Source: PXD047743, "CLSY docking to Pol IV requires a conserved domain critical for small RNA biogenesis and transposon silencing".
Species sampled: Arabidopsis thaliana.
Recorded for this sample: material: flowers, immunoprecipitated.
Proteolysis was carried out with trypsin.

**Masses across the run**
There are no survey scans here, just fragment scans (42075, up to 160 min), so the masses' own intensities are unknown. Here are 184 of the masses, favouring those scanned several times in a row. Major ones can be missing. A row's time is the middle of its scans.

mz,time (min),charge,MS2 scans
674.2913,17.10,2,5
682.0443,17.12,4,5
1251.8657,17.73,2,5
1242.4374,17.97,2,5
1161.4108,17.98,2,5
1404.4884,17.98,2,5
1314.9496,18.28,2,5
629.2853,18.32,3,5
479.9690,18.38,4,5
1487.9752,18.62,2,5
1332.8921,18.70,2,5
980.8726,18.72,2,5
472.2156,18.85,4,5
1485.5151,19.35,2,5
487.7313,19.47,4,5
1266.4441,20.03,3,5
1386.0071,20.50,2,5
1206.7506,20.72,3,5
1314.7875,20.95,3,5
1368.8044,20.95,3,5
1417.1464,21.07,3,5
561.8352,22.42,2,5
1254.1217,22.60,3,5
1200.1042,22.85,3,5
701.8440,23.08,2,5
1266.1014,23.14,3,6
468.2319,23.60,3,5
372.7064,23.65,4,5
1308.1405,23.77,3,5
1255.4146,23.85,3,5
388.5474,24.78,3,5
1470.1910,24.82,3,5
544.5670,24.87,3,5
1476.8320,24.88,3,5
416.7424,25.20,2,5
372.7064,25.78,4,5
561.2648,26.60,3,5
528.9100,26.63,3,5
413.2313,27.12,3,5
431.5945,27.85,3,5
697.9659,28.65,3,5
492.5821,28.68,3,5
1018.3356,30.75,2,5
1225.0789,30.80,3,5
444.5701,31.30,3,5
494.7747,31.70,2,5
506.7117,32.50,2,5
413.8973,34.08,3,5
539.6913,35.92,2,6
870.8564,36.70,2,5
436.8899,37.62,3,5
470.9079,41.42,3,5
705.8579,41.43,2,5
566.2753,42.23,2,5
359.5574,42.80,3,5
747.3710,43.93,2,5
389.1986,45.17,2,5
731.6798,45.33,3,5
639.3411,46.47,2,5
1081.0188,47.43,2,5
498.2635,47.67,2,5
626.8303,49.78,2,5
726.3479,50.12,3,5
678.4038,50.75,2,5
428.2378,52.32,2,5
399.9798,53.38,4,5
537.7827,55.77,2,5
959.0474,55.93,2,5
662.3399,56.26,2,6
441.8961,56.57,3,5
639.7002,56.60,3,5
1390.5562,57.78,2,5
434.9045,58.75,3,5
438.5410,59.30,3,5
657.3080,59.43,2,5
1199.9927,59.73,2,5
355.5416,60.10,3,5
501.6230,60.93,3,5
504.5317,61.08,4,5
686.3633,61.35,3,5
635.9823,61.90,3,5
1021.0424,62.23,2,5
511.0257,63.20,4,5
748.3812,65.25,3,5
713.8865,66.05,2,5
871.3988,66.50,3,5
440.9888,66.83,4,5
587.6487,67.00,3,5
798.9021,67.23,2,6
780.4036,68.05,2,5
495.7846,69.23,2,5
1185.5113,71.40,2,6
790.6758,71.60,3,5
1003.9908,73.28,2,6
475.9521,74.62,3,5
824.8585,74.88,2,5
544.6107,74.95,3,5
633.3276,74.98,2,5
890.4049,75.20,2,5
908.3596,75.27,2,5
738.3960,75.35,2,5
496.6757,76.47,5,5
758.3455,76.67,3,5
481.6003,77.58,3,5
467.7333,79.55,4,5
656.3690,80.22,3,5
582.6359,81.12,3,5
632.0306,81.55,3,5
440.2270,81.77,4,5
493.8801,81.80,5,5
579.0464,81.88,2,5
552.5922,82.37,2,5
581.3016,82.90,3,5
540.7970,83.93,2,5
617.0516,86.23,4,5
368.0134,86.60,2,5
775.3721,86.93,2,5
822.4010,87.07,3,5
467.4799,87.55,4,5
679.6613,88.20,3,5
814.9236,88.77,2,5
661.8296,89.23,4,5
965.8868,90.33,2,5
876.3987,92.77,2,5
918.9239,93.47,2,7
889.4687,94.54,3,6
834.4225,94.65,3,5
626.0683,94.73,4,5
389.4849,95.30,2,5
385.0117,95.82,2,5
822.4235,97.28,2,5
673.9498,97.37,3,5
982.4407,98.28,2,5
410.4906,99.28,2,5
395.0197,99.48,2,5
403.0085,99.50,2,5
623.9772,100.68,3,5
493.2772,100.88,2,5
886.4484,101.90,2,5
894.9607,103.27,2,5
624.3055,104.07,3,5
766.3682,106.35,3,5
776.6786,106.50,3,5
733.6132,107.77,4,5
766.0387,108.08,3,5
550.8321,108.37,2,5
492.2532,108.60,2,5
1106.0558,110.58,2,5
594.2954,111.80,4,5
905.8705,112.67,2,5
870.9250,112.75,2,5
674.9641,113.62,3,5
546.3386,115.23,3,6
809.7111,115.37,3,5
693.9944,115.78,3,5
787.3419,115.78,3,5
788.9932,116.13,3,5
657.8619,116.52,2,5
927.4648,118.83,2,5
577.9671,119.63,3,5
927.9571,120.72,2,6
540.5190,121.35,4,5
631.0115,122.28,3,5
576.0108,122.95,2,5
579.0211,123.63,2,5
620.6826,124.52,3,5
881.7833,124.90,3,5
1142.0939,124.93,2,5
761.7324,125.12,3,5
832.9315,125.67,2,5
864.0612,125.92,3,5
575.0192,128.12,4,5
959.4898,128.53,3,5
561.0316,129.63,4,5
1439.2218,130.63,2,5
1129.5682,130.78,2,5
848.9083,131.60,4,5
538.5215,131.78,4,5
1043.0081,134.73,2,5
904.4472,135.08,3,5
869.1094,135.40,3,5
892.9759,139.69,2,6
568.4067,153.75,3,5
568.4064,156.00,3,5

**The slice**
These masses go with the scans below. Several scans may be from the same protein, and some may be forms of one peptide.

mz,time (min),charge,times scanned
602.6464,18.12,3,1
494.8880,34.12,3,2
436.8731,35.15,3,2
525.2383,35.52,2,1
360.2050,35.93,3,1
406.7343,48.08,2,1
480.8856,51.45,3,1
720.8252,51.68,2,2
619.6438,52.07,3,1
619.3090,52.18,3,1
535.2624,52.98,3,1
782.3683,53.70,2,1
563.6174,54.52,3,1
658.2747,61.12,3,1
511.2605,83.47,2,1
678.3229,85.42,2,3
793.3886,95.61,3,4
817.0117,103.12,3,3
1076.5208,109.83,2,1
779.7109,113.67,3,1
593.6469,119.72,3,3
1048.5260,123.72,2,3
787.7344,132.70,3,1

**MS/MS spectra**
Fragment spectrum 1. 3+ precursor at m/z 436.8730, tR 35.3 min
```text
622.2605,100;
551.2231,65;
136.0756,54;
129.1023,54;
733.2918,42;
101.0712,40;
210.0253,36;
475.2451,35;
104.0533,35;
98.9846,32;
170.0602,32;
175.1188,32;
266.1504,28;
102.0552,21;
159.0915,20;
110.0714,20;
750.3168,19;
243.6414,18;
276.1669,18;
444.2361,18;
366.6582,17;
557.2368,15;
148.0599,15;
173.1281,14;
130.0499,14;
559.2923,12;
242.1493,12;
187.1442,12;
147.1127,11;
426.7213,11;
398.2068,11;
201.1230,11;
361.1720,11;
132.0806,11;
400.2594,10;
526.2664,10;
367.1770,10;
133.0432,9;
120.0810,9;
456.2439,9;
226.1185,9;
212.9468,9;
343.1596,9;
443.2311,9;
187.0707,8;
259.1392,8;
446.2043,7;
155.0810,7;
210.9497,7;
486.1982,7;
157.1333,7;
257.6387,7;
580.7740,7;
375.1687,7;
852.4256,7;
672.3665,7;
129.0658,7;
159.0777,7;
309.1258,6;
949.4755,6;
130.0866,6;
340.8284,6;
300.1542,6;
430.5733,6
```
Marked peaks:
y5	622.2605
y4	551.2231
y6-NH3	733.2918
immonium Q	101.0712
immonium M	104.0533
y1	175.1188
y6	750.3168
y2	276.1669
y6-H2O^2	366.6582
b5	559.2923
immonium C(cam)	133.0432
y2-NH3	259.1392
b4	446.2043
y10-NH3^2	580.7740
b3	375.1687
int. DAL	300.1542
Assignment: MKDALQADC[+57.0215]TR
Estimated probability: 0.99
Source protein: hypothetical protein (AN1_LOCUS7394, A0A654ERL1)

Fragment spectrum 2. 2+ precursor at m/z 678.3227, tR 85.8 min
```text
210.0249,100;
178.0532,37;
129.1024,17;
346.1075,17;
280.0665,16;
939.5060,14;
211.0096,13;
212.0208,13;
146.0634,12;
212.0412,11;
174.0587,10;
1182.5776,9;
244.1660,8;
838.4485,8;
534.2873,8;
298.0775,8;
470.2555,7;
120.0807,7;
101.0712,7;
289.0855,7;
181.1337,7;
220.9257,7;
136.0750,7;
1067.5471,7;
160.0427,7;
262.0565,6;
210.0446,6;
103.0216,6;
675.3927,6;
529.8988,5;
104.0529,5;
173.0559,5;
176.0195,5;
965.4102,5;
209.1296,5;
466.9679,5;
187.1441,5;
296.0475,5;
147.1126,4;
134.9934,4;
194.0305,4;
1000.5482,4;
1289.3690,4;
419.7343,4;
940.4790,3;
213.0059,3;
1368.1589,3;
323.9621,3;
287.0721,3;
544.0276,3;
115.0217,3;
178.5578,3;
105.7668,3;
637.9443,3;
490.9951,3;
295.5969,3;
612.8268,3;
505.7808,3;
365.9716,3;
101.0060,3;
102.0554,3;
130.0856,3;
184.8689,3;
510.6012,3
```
Marked peaks:
y1-H2O	129.1024
b3	346.1075
y7	939.5060
a1	146.0634
b1	174.0587
y10	1182.5776
y2	244.1660
y6	838.4485
y9^2	534.2873
y7^2	470.2555
immonium F	120.0807
immonium Q	101.0712
b2	289.0855
immonium Y	136.0750
y5	675.3927
immonium M	104.0529
b8	965.4102
y1	147.1126
y6^2	419.7343
y8^2	505.7808
y1-NH3	130.0856
Assignment: [+42.0106]-MDGATYQRFPK
Estimated probability: 0.99
Source protein: DNA-directed RNA polymerases II, IV and V subunit 3 (NRPB3, Q39211)

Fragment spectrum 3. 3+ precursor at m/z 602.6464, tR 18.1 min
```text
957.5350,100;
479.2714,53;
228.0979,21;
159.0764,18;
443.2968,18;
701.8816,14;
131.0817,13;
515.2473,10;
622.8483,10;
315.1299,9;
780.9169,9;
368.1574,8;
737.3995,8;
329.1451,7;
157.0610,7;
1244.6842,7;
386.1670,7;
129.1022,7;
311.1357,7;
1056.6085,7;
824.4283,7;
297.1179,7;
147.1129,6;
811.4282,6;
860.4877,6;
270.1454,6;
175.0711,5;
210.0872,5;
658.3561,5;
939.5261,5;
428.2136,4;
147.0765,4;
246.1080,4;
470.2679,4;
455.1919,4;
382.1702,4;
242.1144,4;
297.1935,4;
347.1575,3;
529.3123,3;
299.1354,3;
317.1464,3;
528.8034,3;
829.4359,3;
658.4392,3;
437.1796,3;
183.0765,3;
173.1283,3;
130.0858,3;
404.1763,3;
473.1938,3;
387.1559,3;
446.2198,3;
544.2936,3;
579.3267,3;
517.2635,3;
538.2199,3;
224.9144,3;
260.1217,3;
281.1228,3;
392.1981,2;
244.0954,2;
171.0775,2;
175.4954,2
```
Marked peaks:
y9	957.5350
y9^2	479.2714
b3-H2O	228.0979
b2	159.0764
y4	443.2968
y14^2	701.8816
a2	131.0817
int. PSDSK	515.2473
y12^2	622.8483
b4-H2O	315.1299
y16^2	780.9169
y15^2	737.3995
int. SS-H2O	157.0610
y12	1244.6842
b5-H2O	386.1670
y1-H2O	129.1022
y10	1056.6085
y17^2	824.4283
y1	147.1129
y8	860.4877
int. SS	175.0711
y13^2	658.3561
y9-H2O	939.5261
int. DSKP	428.2136
int. SS-CO	147.0765
b3	246.1080
y9-H2O^2	470.2679
int. AST-H2O	242.1144
int. KPA	297.1935
int. SAST	347.1575
int. SASA	317.1464
y10^2	528.8034
y1-NH3	130.0858
b5	404.1763
b6-H2O	473.1938
y11^2	579.3267
int. AST	260.1217
Assignment: ASSSASASTVPSDSKPAKK
Estimated probability: 0.99
Source protein: F14L17.11 protein (F14L17.11, Q9M9S8)

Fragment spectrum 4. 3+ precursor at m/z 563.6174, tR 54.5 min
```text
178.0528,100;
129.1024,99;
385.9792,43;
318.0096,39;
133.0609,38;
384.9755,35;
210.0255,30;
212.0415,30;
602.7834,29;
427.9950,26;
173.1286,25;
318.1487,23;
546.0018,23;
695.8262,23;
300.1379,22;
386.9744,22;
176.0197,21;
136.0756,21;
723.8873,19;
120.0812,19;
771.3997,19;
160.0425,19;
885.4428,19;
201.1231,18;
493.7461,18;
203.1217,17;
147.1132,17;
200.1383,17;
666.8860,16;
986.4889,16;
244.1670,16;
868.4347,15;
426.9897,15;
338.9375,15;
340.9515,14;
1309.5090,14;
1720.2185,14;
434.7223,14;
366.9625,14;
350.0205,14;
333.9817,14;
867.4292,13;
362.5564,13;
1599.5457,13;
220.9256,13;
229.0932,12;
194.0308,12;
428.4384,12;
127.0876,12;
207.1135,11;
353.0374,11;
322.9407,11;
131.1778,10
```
Marked peaks:
y1-H2O	129.1024
y11^2	602.7834
y12^2	695.8262
y6	771.3997
y8	885.4428
y9^2	493.7461
y1	147.1132
b2	200.1383
y9	986.4889
y2	244.1670
Assignment: AKVWSMTGGPNC[+57.0215]RPK
Estimated probability: 0.90
Source protein: Transmembrane protein (At4g00585, Q8VZT9)

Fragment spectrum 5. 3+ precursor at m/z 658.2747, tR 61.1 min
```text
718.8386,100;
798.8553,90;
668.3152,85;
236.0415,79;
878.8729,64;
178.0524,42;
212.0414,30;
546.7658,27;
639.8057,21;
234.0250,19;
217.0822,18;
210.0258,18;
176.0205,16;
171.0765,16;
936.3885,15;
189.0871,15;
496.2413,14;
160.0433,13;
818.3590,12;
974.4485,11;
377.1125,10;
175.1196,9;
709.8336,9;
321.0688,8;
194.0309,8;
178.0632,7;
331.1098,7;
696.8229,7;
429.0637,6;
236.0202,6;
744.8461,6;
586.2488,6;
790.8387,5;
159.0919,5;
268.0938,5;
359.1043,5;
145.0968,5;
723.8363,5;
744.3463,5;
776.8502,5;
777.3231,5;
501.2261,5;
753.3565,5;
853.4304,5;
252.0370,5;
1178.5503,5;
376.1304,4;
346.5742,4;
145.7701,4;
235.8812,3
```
Marked peaks:
y12^2	718.8386
y13^2	798.8553
y11^2	668.3152
y14^2	878.8729
y9^2	546.7658
y10^2	639.8057
b2	217.0822
y15^2	936.3885
a2	189.0871
y8^2	496.2413
y6-NH3	818.3590
y8-NH3	974.4485
b3	377.1125
y1	175.1196
y12-H2O^2	709.8336
int. C[+57.0215]C[+57.0215]	321.0688
y14^3	586.2488
immonium W	159.0919
b3-H2O	359.1043
int. C[+57.0215]TN	376.1304
Assignment: TDC[+57.0215]C[+57.0215]TGWTGVEC[+57.0215]TNRR
Estimated probability: 0.99
Source protein: Leucine-rich repeat protein FLOR 1 (FLR1, Q9LH52)

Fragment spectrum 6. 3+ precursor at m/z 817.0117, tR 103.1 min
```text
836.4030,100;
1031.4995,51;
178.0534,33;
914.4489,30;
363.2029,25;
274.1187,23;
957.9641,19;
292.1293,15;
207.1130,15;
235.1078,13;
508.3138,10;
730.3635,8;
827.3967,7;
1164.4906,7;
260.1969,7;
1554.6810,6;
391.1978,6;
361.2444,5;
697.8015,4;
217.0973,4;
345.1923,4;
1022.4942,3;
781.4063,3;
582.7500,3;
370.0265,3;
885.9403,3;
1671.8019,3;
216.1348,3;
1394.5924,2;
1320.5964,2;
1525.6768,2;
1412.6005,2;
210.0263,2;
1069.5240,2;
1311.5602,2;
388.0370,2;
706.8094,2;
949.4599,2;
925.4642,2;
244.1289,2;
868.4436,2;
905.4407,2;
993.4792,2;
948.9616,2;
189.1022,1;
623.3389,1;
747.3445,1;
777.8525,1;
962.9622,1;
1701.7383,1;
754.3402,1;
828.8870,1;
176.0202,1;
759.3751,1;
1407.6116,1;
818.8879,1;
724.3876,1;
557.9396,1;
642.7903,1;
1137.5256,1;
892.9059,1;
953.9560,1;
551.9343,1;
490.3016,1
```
Marked peaks: nothing assigned
Assignment: none found

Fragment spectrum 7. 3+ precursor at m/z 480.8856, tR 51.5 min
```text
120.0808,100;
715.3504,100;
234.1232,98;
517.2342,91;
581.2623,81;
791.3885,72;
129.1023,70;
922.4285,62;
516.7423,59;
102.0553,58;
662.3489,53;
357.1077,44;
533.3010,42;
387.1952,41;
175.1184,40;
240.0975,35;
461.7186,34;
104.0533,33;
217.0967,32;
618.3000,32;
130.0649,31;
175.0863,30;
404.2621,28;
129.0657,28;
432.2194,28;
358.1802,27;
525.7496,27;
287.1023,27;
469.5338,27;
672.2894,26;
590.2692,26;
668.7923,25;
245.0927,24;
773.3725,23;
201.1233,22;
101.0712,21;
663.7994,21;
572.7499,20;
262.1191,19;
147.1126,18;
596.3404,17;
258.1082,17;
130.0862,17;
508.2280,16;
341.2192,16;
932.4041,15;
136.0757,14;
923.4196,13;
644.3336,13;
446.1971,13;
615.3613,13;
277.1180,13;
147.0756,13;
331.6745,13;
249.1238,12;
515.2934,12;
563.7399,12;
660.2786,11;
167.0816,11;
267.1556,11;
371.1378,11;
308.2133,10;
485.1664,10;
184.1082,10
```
Marked peaks:
immonium F	120.0808
a2	234.1232
y8-NH3^2	517.2342
y9-H2O^2	581.2623
y6	791.3885
y1-H2O	129.1023
y7	922.4285
y8-H2O^2	516.7423
immonium E	102.0553
y5	662.3489
y4	533.3010
y6-H2O^2	387.1952
int. EQ-H2O	240.0975
y7^2	461.7186
immonium M	104.0533
y3	404.2621
y8^2	525.7496
y9^2	590.2692
b2-NH3	245.0927
y6-H2O	773.3725
immonium Q	101.0712
y10^2	663.7994
b2	262.1191
y1	147.1126
int. EQ	258.1082
y1-NH3	130.0862
y5-H2O	644.3336
int. FE	277.1180
y5^2	331.6745
int. FE-CO	249.1238
y4-H2O	515.2934
y4^2	267.1556
Assignment: NFEQMEEERTK
Estimated probability: 0.99
Source protein: hypothetical protein (AN1_LOCUS7394, A0A654ERL1)

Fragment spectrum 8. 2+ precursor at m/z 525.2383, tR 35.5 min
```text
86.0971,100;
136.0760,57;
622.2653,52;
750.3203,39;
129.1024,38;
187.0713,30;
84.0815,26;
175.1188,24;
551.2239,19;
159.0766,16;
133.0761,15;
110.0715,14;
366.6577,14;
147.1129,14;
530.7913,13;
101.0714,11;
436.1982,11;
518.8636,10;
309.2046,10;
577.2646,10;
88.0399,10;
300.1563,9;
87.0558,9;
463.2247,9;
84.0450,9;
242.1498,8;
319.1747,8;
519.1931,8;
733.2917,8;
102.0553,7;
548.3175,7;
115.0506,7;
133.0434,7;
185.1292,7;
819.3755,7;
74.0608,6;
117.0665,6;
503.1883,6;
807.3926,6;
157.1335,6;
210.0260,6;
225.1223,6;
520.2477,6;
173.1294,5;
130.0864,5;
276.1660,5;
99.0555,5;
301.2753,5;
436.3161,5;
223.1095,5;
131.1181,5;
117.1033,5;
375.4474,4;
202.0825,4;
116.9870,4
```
Against scan 1, the neutral mass is about 259.14 Da lighter. The peaks in common include that scan's y1, y2, y4, y5 and y6. Moved by the same mass: scan 1's b4 to 187.0713 (b2 here), b5 to 300.1563 (b3 here).
Marked peaks:
immonium L/I	86.0971
y5	622.2653
y6	750.3203
b2	187.0713
y1	175.1188
y4	551.2239
a2	159.0766
y6-H2O^2	366.6577
immonium Q	101.0714
y3	436.1982
a1	88.0399
b3	300.1563
immonium Q-NH3	84.0450
int. LQ	242.1498
y6-NH3	733.2917
immonium C(cam)	133.0434
int. AL	185.1292
immonium T	74.0608
int. AL-CO	157.1335
y2	276.1660
Assignment: DALQADC[+57.0215]TR
Estimated probability: 0.99
Source protein: hypothetical protein (AN1_LOCUS7394, A0A654ERL1)

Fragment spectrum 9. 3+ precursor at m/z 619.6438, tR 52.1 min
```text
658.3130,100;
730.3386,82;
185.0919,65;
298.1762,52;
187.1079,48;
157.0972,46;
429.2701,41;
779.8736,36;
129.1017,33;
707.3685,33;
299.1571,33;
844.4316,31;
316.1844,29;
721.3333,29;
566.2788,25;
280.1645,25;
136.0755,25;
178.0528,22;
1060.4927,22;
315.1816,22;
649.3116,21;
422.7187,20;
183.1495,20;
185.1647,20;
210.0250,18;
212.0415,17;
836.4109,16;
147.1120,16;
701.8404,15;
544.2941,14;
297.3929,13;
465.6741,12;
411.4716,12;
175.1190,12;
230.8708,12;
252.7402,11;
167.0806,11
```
Marked peaks:
y13^2	658.3130
y15^2	730.3386
b2	185.0919
b3	298.1762
int. SV	187.1079
a2	157.0972
y16^2	779.8736
y7	707.3685
y8	844.4316
y15-H2O^2	721.3333
y11^2	566.2788
b3-H2O	280.1645
y10	1060.4927
y3-H2O	315.1816
y13-H2O^2	649.3116
y8^2	422.7187
y17^2	836.4109
y14^2	701.8404
y1	175.1190
b2-H2O	167.0806
Assignment: SPLVGSPSASEHSTSVGTR via the M+1 peak
Estimated probability: 0.99
Source protein: Presenilin-like protein At1g08700 (At1g08700, O64668)

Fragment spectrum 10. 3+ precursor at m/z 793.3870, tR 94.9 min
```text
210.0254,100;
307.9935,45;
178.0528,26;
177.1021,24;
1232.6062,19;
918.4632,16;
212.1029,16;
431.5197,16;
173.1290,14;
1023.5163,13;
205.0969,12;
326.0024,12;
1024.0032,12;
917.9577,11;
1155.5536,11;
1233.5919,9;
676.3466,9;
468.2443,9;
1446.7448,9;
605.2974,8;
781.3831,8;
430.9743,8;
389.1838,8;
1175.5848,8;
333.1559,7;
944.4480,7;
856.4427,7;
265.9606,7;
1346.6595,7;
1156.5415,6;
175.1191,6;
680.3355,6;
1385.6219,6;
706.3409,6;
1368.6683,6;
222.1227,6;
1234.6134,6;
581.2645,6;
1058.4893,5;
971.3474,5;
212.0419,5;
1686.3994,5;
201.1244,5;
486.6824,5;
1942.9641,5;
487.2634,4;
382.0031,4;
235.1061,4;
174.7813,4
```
Marked peaks:
a2	177.1021
y13	1232.6062
y18^2 isotope	918.4632
y20^2	1023.5163
b2	205.0969
y18^2	917.9577
y6	676.3466
y4	468.2443
y15	1446.7448
y5	605.2974
int. PYQ	389.1838
y12	1175.5848
b3	333.1559
Assignment: GFQPNPYQTLGGGANTVAHGYTK
Estimated probability: 0.90
Source protein: Aquaporin PIP1-3 (PIP1-3, Q08733)
Likely co-fragmented peptide: SIDDPNYTVGFSDR (2+, m/z 793.36): y1 175.1191, b2 201.1244, y5 581.2645, y6 680.3355, y7 781.3831, y8 944.4480, y9 1058.4893

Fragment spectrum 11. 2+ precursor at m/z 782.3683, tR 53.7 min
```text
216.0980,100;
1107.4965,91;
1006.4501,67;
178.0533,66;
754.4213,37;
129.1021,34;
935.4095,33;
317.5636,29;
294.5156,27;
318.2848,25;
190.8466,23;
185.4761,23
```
Marked peaks:
b2	216.0980
y10	1107.4965
y9	1006.4501
y8	935.4095
Assignment: TNIQTANDDESLSR
Estimated probability: 0.90
Source protein: AP-3 complex subunit delta (DELTA-ADR, Q9C744)

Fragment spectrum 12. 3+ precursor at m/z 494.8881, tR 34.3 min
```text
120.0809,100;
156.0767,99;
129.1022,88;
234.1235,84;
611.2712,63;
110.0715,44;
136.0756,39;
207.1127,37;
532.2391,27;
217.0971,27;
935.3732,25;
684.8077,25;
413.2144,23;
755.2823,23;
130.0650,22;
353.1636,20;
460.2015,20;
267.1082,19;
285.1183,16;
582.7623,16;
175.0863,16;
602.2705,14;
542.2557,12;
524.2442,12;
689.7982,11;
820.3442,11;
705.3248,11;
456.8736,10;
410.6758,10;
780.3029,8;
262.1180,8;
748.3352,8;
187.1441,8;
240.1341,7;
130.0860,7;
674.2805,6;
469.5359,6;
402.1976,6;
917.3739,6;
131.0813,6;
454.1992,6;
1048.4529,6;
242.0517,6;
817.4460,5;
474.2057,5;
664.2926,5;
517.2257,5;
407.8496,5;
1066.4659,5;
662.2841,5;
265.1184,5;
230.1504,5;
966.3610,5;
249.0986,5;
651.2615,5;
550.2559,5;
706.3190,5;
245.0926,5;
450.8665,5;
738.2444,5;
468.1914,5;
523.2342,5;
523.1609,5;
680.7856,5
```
Marked peaks:
immonium F	120.0809
y1	156.0767
a2	234.1235
y10^2	611.2712
immonium H	110.0715
immonium Y	136.0756
y3^2	207.1127
y8^2	532.2391
y7	935.3732
y11^2	684.8077
y3	413.2144
y5^2	353.1636
int. TKDD	460.2015
y2-H2O	267.1082
y2	285.1183
y9^2	582.7623
y10-H2O^2	602.2705
y4	542.2557
y4-H2O	524.2442
y6	820.3442
y5	705.3248
y11^3	456.8736
y6^2	410.6758
b2	262.1180
int. GTKD	402.1976
y7-H2O	917.3739
b11^2	664.2926
y10^3	407.8496
int. TK	230.1504
b2-NH3	245.0926
y7^2	468.1914
y8-H2O^2	523.2342
Assignment: NFGTKDDYEKEH
Estimated probability: 0.99
Source protein: Transmembrane protein (At4g00585, Q8VZT9)

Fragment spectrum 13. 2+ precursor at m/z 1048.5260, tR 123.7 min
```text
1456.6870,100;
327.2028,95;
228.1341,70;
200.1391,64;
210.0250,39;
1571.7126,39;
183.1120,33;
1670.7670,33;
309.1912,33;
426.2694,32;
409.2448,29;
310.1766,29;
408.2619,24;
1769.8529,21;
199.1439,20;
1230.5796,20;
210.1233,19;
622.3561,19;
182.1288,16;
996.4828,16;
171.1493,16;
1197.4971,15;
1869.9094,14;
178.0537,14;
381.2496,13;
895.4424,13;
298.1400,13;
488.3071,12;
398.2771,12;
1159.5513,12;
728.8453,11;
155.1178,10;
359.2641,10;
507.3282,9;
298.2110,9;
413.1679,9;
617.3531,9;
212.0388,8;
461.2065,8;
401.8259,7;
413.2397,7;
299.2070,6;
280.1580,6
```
Marked peaks:
y12	1456.6870
b3	327.2028
b2	228.1341
a2	200.1391
y13	1571.7126
y14	1670.7670
b3-H2O	309.1912
b4	426.2694
b4-NH3	409.2448
b3-NH3	310.1766
b4-H2O	408.2619
y15	1769.8529
int. VV	199.1439
y10	1230.5796
b2-H2O	210.1233
b6-H2O	622.3561
y8	996.4828
int. VV-CO	171.1493
y7	895.4424
int. PEA	298.1400
y4	488.3071
a4	398.2771
y9	1159.5513
y12^2	728.8453
y3	359.2641
b5-H2O	507.3282
int. VVV	298.2110
int. DPEA	413.1679
y5	617.3531
int. PEAY	461.2065
int. VVVD	413.2397
a3	299.2070
Assignment: QVVVVDPEAYTYDEEVIK
Estimated probability: 0.99
Source protein: DNA-directed RNA polymerases II, IV and V subunit 3 (NRPB3, Q39211) (or a close relative)

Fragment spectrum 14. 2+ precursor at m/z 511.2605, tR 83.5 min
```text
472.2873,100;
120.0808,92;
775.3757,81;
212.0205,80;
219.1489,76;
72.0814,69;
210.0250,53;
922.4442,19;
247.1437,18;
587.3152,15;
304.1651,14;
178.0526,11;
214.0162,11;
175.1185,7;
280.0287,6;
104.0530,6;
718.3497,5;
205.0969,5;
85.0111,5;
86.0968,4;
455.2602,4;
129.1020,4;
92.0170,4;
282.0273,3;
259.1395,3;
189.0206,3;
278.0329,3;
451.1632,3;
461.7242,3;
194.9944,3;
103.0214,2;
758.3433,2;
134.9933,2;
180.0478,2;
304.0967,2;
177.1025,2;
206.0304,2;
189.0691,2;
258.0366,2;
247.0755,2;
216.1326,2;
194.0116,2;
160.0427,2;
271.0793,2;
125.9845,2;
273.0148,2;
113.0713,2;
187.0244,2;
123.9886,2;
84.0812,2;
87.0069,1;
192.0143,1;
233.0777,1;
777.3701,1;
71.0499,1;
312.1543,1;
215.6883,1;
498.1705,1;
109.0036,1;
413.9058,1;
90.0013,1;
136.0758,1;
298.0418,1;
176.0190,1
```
Marked peaks:
y4	472.2873
immonium F	120.0808
y7	775.3757
a2	219.1489
immonium V	72.0814
y8	922.4442
b2	247.1437
y5	587.3152
b3	304.1651
y1	175.1185
immonium M	104.0530
y6	718.3497
int. FG	205.0969
y4-NH3	455.2602
y2-NH3	259.1395
int. FGMD	451.1632
y8^2	461.7242
y7-NH3	758.3433
int. GMD	304.0967
int. FG-CO	177.1025
int. GM	189.0691
int. MD	247.0755
int. DPV	312.1543
Assignment: VFGMDPVTR
Estimated probability: 0.99
Source protein: DNA-directed RNA polymerases II, IV and V subunit 3 (NRPB3, Q39211)

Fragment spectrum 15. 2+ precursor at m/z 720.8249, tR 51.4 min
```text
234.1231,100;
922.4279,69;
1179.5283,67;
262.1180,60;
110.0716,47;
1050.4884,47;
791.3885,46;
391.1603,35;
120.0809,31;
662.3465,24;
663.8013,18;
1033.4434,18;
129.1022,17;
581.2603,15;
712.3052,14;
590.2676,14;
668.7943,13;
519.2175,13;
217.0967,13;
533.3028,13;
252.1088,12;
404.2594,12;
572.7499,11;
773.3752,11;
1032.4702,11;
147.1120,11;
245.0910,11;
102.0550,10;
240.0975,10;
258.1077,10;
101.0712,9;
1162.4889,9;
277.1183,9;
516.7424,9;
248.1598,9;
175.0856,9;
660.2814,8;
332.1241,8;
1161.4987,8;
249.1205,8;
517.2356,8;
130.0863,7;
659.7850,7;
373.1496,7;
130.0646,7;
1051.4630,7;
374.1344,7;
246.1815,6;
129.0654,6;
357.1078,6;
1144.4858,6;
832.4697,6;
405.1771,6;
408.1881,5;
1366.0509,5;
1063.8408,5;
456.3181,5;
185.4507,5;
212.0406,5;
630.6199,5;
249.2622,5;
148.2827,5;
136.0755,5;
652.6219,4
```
The same neutral mass as scan 7, in a different charge state and at about the same time. The peaks in common include that scan's y1, y3, y4, y5, y6, y7, y9^2 and y10^2.
Marked peaks:
a2	234.1231
y7	922.4279
y9	1179.5283
b2	262.1180
y8	1050.4884
y6	791.3885
b3	391.1603
immonium F	120.0809
y5	662.3465
y10^2	663.8013
y1-H2O	129.1022
y9-H2O^2	581.2603
parent-NH3^2	712.3052
y9^2	590.2676
b4	519.2175
y4	533.3028
y3	404.2594
y6-H2O	773.3752
y8-H2O	1032.4702
y1	147.1120
b2-NH3	245.0910
immonium E	102.0550
int. EQ-H2O	240.0975
int. EQ	258.1077
immonium Q	101.0712
int. FE	277.1183
y8-H2O^2	516.7424
y2	248.1598
int. FE-CO	249.1205
y8-NH3^2	517.2356
y1-NH3	130.0863
b3-H2O	373.1496
b3-NH3	374.1344
int. FEQ	405.1771
Assignment: NFEQMEEERTK
Estimated probability: 0.99
Source protein: hypothetical protein (AN1_LOCUS7394, A0A654ERL1)

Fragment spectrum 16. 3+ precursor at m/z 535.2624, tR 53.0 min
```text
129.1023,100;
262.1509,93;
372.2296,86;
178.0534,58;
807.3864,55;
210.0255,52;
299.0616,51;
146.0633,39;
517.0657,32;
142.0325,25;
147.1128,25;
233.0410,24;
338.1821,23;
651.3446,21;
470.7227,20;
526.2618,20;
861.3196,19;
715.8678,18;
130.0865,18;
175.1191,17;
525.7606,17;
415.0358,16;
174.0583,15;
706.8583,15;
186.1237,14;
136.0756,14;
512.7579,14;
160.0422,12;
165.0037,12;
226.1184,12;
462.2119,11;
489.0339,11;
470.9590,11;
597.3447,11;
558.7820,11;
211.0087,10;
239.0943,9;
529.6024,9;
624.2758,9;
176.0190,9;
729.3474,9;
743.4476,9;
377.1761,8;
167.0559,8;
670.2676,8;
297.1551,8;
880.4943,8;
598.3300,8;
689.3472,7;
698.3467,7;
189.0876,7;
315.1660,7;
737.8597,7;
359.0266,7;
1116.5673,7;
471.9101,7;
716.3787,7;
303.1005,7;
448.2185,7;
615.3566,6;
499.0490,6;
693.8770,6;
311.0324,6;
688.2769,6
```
Marked peaks:
y1-H2O	129.1023
y7^2	372.2296
a1	146.0633
y1	147.1128
y12^2	651.3446
b7	861.3196
y13^2	715.8678
y1-NH3	130.0865
b1	174.0583
y13-H2O^2	706.8583
y10^2	558.7820
b13^2	729.3474
y7	743.4476
y3-NH3	315.1660
y10	1116.5673
b2	303.1005
Assignment: [+42.0106]-MEGKEEDVRVGANK
Estimated probability: 0.90
Source protein: Aquaporin PIP1-3 (PIP1-3, Q08733) (or a close relative)

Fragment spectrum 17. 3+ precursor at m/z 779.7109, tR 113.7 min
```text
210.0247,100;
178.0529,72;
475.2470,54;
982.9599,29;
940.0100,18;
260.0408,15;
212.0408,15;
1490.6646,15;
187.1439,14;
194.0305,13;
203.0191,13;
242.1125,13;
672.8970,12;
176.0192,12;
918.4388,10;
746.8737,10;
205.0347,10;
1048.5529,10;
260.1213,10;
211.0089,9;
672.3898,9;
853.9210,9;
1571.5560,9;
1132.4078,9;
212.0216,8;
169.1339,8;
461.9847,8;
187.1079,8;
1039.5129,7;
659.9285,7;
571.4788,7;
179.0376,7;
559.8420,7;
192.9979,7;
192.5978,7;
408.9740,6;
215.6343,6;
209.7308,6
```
Marked peaks:
y5	475.2470
y19^2	982.9599
b3-H2O	242.1125
y18^2	918.4388
y15^2	746.8737
b3	260.1213
y17^2	853.9210
y20^2	1039.5129
Assignment: SATIEEDVASISGRPFSDPGSSK
Estimated probability: 0.90
Source protein: Guanine nucleotide exchange factor SPIKE 1 (SPK1, Q8SAB7)

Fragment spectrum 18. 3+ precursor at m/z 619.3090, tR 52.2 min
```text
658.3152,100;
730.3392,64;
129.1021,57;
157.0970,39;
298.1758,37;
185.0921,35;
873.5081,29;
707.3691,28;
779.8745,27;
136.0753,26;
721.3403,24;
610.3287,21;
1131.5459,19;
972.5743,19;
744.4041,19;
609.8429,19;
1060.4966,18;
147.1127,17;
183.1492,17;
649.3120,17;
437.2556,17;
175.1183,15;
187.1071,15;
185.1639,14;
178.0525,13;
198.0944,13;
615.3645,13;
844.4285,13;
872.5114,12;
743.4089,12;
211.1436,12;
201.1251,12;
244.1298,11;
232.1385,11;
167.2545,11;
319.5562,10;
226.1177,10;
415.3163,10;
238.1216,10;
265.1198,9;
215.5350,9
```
Marked peaks:
y13^2	658.3152
y15^2	730.3392
a2	157.0970
b3	298.1758
b2	185.0921
y7	707.3691
y16^2	779.8745
y15-H2O^2	721.3403
y11	1131.5459
y10	1060.4966
int. PL-CO	183.1492
y13-H2O^2	649.3120
y1	175.1183
int. SV	187.1071
y8	844.4285
int. PL	211.1436
int. VGS	244.1298
int. VGS-H2O	226.1177
Assignment: SPLVGSPSASEHSTSVGTR
Estimated probability: 0.99
Source protein: Presenilin-like protein At1g08700 (At1g08700, O64668)

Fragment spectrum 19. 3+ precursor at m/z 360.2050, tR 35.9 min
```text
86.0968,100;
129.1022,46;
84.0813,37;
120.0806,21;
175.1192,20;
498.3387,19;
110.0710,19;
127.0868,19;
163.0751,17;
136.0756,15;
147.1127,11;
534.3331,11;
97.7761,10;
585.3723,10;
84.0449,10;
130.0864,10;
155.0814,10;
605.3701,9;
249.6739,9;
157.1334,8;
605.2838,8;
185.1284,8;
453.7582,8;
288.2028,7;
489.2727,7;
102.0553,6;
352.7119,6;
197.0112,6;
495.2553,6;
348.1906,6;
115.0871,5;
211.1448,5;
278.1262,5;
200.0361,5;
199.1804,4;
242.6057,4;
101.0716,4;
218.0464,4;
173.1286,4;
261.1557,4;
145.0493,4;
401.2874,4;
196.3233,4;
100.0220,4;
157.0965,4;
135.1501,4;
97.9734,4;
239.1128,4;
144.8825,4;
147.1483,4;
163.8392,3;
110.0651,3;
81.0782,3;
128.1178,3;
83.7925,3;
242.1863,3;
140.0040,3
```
Marked peaks:
immonium L/I	86.0968
y1	175.1192
y4	498.3387
immonium H	110.0710
a2	127.0868
y5	585.3723
b2	155.0814
y4^2	249.6739
y8-H2O^2	453.7582
y2	288.2028
y6-H2O^2	352.7119
y3	401.2874
Assignment: GPTTHSPLIR
Estimated probability: 0.99
Source protein: Protein REDUCED WALL ACETYLATION 2 (RWA2, Q0WW17)

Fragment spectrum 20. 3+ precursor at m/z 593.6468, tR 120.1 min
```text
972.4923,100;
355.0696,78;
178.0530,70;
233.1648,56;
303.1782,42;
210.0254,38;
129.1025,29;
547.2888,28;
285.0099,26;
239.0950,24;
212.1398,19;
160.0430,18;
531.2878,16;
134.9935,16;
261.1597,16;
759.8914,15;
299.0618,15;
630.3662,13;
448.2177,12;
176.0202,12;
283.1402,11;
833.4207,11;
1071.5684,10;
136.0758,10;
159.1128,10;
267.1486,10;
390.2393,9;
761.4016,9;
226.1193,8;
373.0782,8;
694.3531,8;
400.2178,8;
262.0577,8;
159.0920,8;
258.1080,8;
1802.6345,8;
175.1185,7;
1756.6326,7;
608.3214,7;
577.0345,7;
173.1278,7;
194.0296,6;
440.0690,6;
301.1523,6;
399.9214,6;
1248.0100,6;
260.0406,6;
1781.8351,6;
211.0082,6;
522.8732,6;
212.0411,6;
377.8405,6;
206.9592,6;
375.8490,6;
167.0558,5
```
Marked peaks:
y8	972.4923
a2	233.1648
y2	303.1782
y4	531.2878
b2	261.1597
y13^2	759.8914
y5	630.3662
int. FGDK	448.2177
y14^2	833.4207
y9	1071.5684
y6	761.4016
int. GDKV	400.2178
y1	175.1185
int. GDK	301.1523
Assignment: IFFGDKVPNMVLDQR
Estimated probability: 0.99
Source protein: hypothetical protein (AN1_LOCUS7394, A0A654ERL1)

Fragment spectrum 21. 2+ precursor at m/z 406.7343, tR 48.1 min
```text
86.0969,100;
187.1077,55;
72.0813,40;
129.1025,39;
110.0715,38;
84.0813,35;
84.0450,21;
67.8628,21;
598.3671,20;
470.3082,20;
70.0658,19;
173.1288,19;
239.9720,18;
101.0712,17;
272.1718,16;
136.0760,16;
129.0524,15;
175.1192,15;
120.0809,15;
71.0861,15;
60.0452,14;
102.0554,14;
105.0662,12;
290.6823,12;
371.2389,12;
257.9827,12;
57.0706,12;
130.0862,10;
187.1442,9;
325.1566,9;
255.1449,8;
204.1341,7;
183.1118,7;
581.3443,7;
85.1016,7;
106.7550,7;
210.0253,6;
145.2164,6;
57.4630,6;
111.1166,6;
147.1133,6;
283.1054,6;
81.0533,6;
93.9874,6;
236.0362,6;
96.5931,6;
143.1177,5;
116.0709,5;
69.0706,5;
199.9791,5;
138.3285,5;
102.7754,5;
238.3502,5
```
Marked peaks:
a2	187.1077
immonium V	72.0813
immonium Q-NH3	84.0450
y5	598.3671
y4	470.3082
immonium P	70.0658
immonium Q	101.0712
y2	272.1718
y1	175.1192
y3	371.2389
y2-NH3	255.1449
y5-NH3	581.3443
Assignment: DVQVVPR
Estimated probability: 0.90
Source protein: F14L17.11 protein (F14L17.11, Q9M9S8)

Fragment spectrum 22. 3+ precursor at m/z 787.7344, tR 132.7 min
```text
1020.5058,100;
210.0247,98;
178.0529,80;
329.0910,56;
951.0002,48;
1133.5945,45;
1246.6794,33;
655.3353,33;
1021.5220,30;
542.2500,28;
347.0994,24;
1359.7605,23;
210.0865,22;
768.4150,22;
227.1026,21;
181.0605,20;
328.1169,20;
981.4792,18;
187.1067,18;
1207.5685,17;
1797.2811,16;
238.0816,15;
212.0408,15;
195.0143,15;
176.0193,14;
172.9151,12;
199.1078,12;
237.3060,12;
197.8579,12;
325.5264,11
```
Marked peaks:
y8	1020.5058
b3-H2O	329.0910
y16^2	951.0002
y9	1133.5945
y10	1246.6794
b3	347.0994
y11	1359.7605
Assignment: EC[+57.0215]GLPDDTLLIIPEKFTENR via the M+1 peak
Estimated probability: 0.90
Source protein: Guanine nucleotide exchange factor SPIKE 1 (SPK1, Q8SAB7)

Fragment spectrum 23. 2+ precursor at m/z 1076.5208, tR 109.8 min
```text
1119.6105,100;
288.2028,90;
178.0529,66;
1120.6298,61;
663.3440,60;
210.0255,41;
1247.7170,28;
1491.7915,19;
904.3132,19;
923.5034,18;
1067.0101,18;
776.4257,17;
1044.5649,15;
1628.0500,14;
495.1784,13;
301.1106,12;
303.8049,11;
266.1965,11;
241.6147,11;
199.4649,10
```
Marked peaks: nothing assigned
Assignment: unassigned

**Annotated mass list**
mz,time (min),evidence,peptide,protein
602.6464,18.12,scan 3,ASSSASASTVPSDSKPAKK,F14L17.11
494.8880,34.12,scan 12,NFGTKDDYEKEH,Transmembrane protein (Q8VZT9)
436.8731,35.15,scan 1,MKDALQADC[+57.0215]TR,hypothetical protein (A0A654ERL1)
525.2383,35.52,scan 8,DALQADC[+57.0215]TR,hypothetical protein (A0A654ERL1)
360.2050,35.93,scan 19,GPTTHSPLIR,RWA2
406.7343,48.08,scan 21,DVQVVPR,F14L17.11
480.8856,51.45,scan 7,NFEQMEEERTK,hypothetical protein (A0A654ERL1)
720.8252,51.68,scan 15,NFEQMEEERTK,hypothetical protein (A0A654ERL1)
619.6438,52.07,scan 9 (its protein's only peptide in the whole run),SPLVGSPSASEHSTSVGTR via the M+1 peak,At1g08700 (rests on one peptide)
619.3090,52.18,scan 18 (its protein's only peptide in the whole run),SPLVGSPSASEHSTSVGTR,At1g08700 (rests on one peptide)
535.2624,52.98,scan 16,[+42.0106]-MEGKEEDVRVGANK,PIP1-3 (or a close relative)
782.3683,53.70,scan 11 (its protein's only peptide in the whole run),TNIQTANDDESLSR,DELTA-ADR (rests on one peptide)
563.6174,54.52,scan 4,AKVWSMTGGPNC[+57.0215]RPK,Transmembrane protein (Q8VZT9)
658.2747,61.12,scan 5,TDC[+57.0215]C[+57.0215]TGWTGVEC[+57.0215]TNRR,FLR1
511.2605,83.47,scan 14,VFGMDPVTR,NRPB3
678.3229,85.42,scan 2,[+42.0106]-MDGATYQRFPK,NRPB3
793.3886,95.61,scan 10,GFQPNPYQTLGGGANTVAHGYTK,PIP1-3
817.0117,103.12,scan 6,not assigned,-
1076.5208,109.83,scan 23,not assigned,-
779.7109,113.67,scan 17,SATIEEDVASISGRPFSDPGSSK,SPK1
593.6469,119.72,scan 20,IFFGDKVPNMVLDQR,hypothetical protein (A0A654ERL1)
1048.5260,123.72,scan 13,QVVVVDPEAYTYDEEVIK,NRPB3 (or a close relative)
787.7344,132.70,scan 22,EC[+57.0215]GLPDDTLLIIPEKFTENR via the M+1 peak,SPK1

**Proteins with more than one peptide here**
- Scans 1, 7, 8, 15 and 20: 4 peptides of hypothetical protein (AN1_LOCUS7394, A0A654ERL1). These scans cover residues 172-182, 206-216 and 319-333 of its 356 residues.
- Scans 2, 13 and 14: 3 peptides of DNA-directed RNA polymerases II, IV and V subunit 3 (NRPB3, Q39211). These scans cover residues 1-11 and 220-246 of its 319 residues. 1 of the peptides could also come from a close relative.
- Scans 3 and 21: 2 peptides of F14L17.11 protein (F14L17.11, Q9M9S8). These scans cover residues 286-304 and 374-380 of its 431 residues.
- Scans 4 and 12: 2 peptides of Transmembrane protein (At4g00585, Q8VZT9). These scans cover residues 17-31 and 77-88 of its 88 residues.
- Scans 10 and 16: 2 peptides of Aquaporin PIP1-3 (PIP1-3, Q08733). These scans cover residues 1-14 and 152-174 of its 286 residues. 1 of the peptides could also come from a close relative.
- Scans 17 and 22: 2 peptides of Guanine nucleotide exchange factor SPIKE 1 (SPK1, Q8SAB7). These scans cover residues 89-111 and 1314-1333 of its 1830 residues.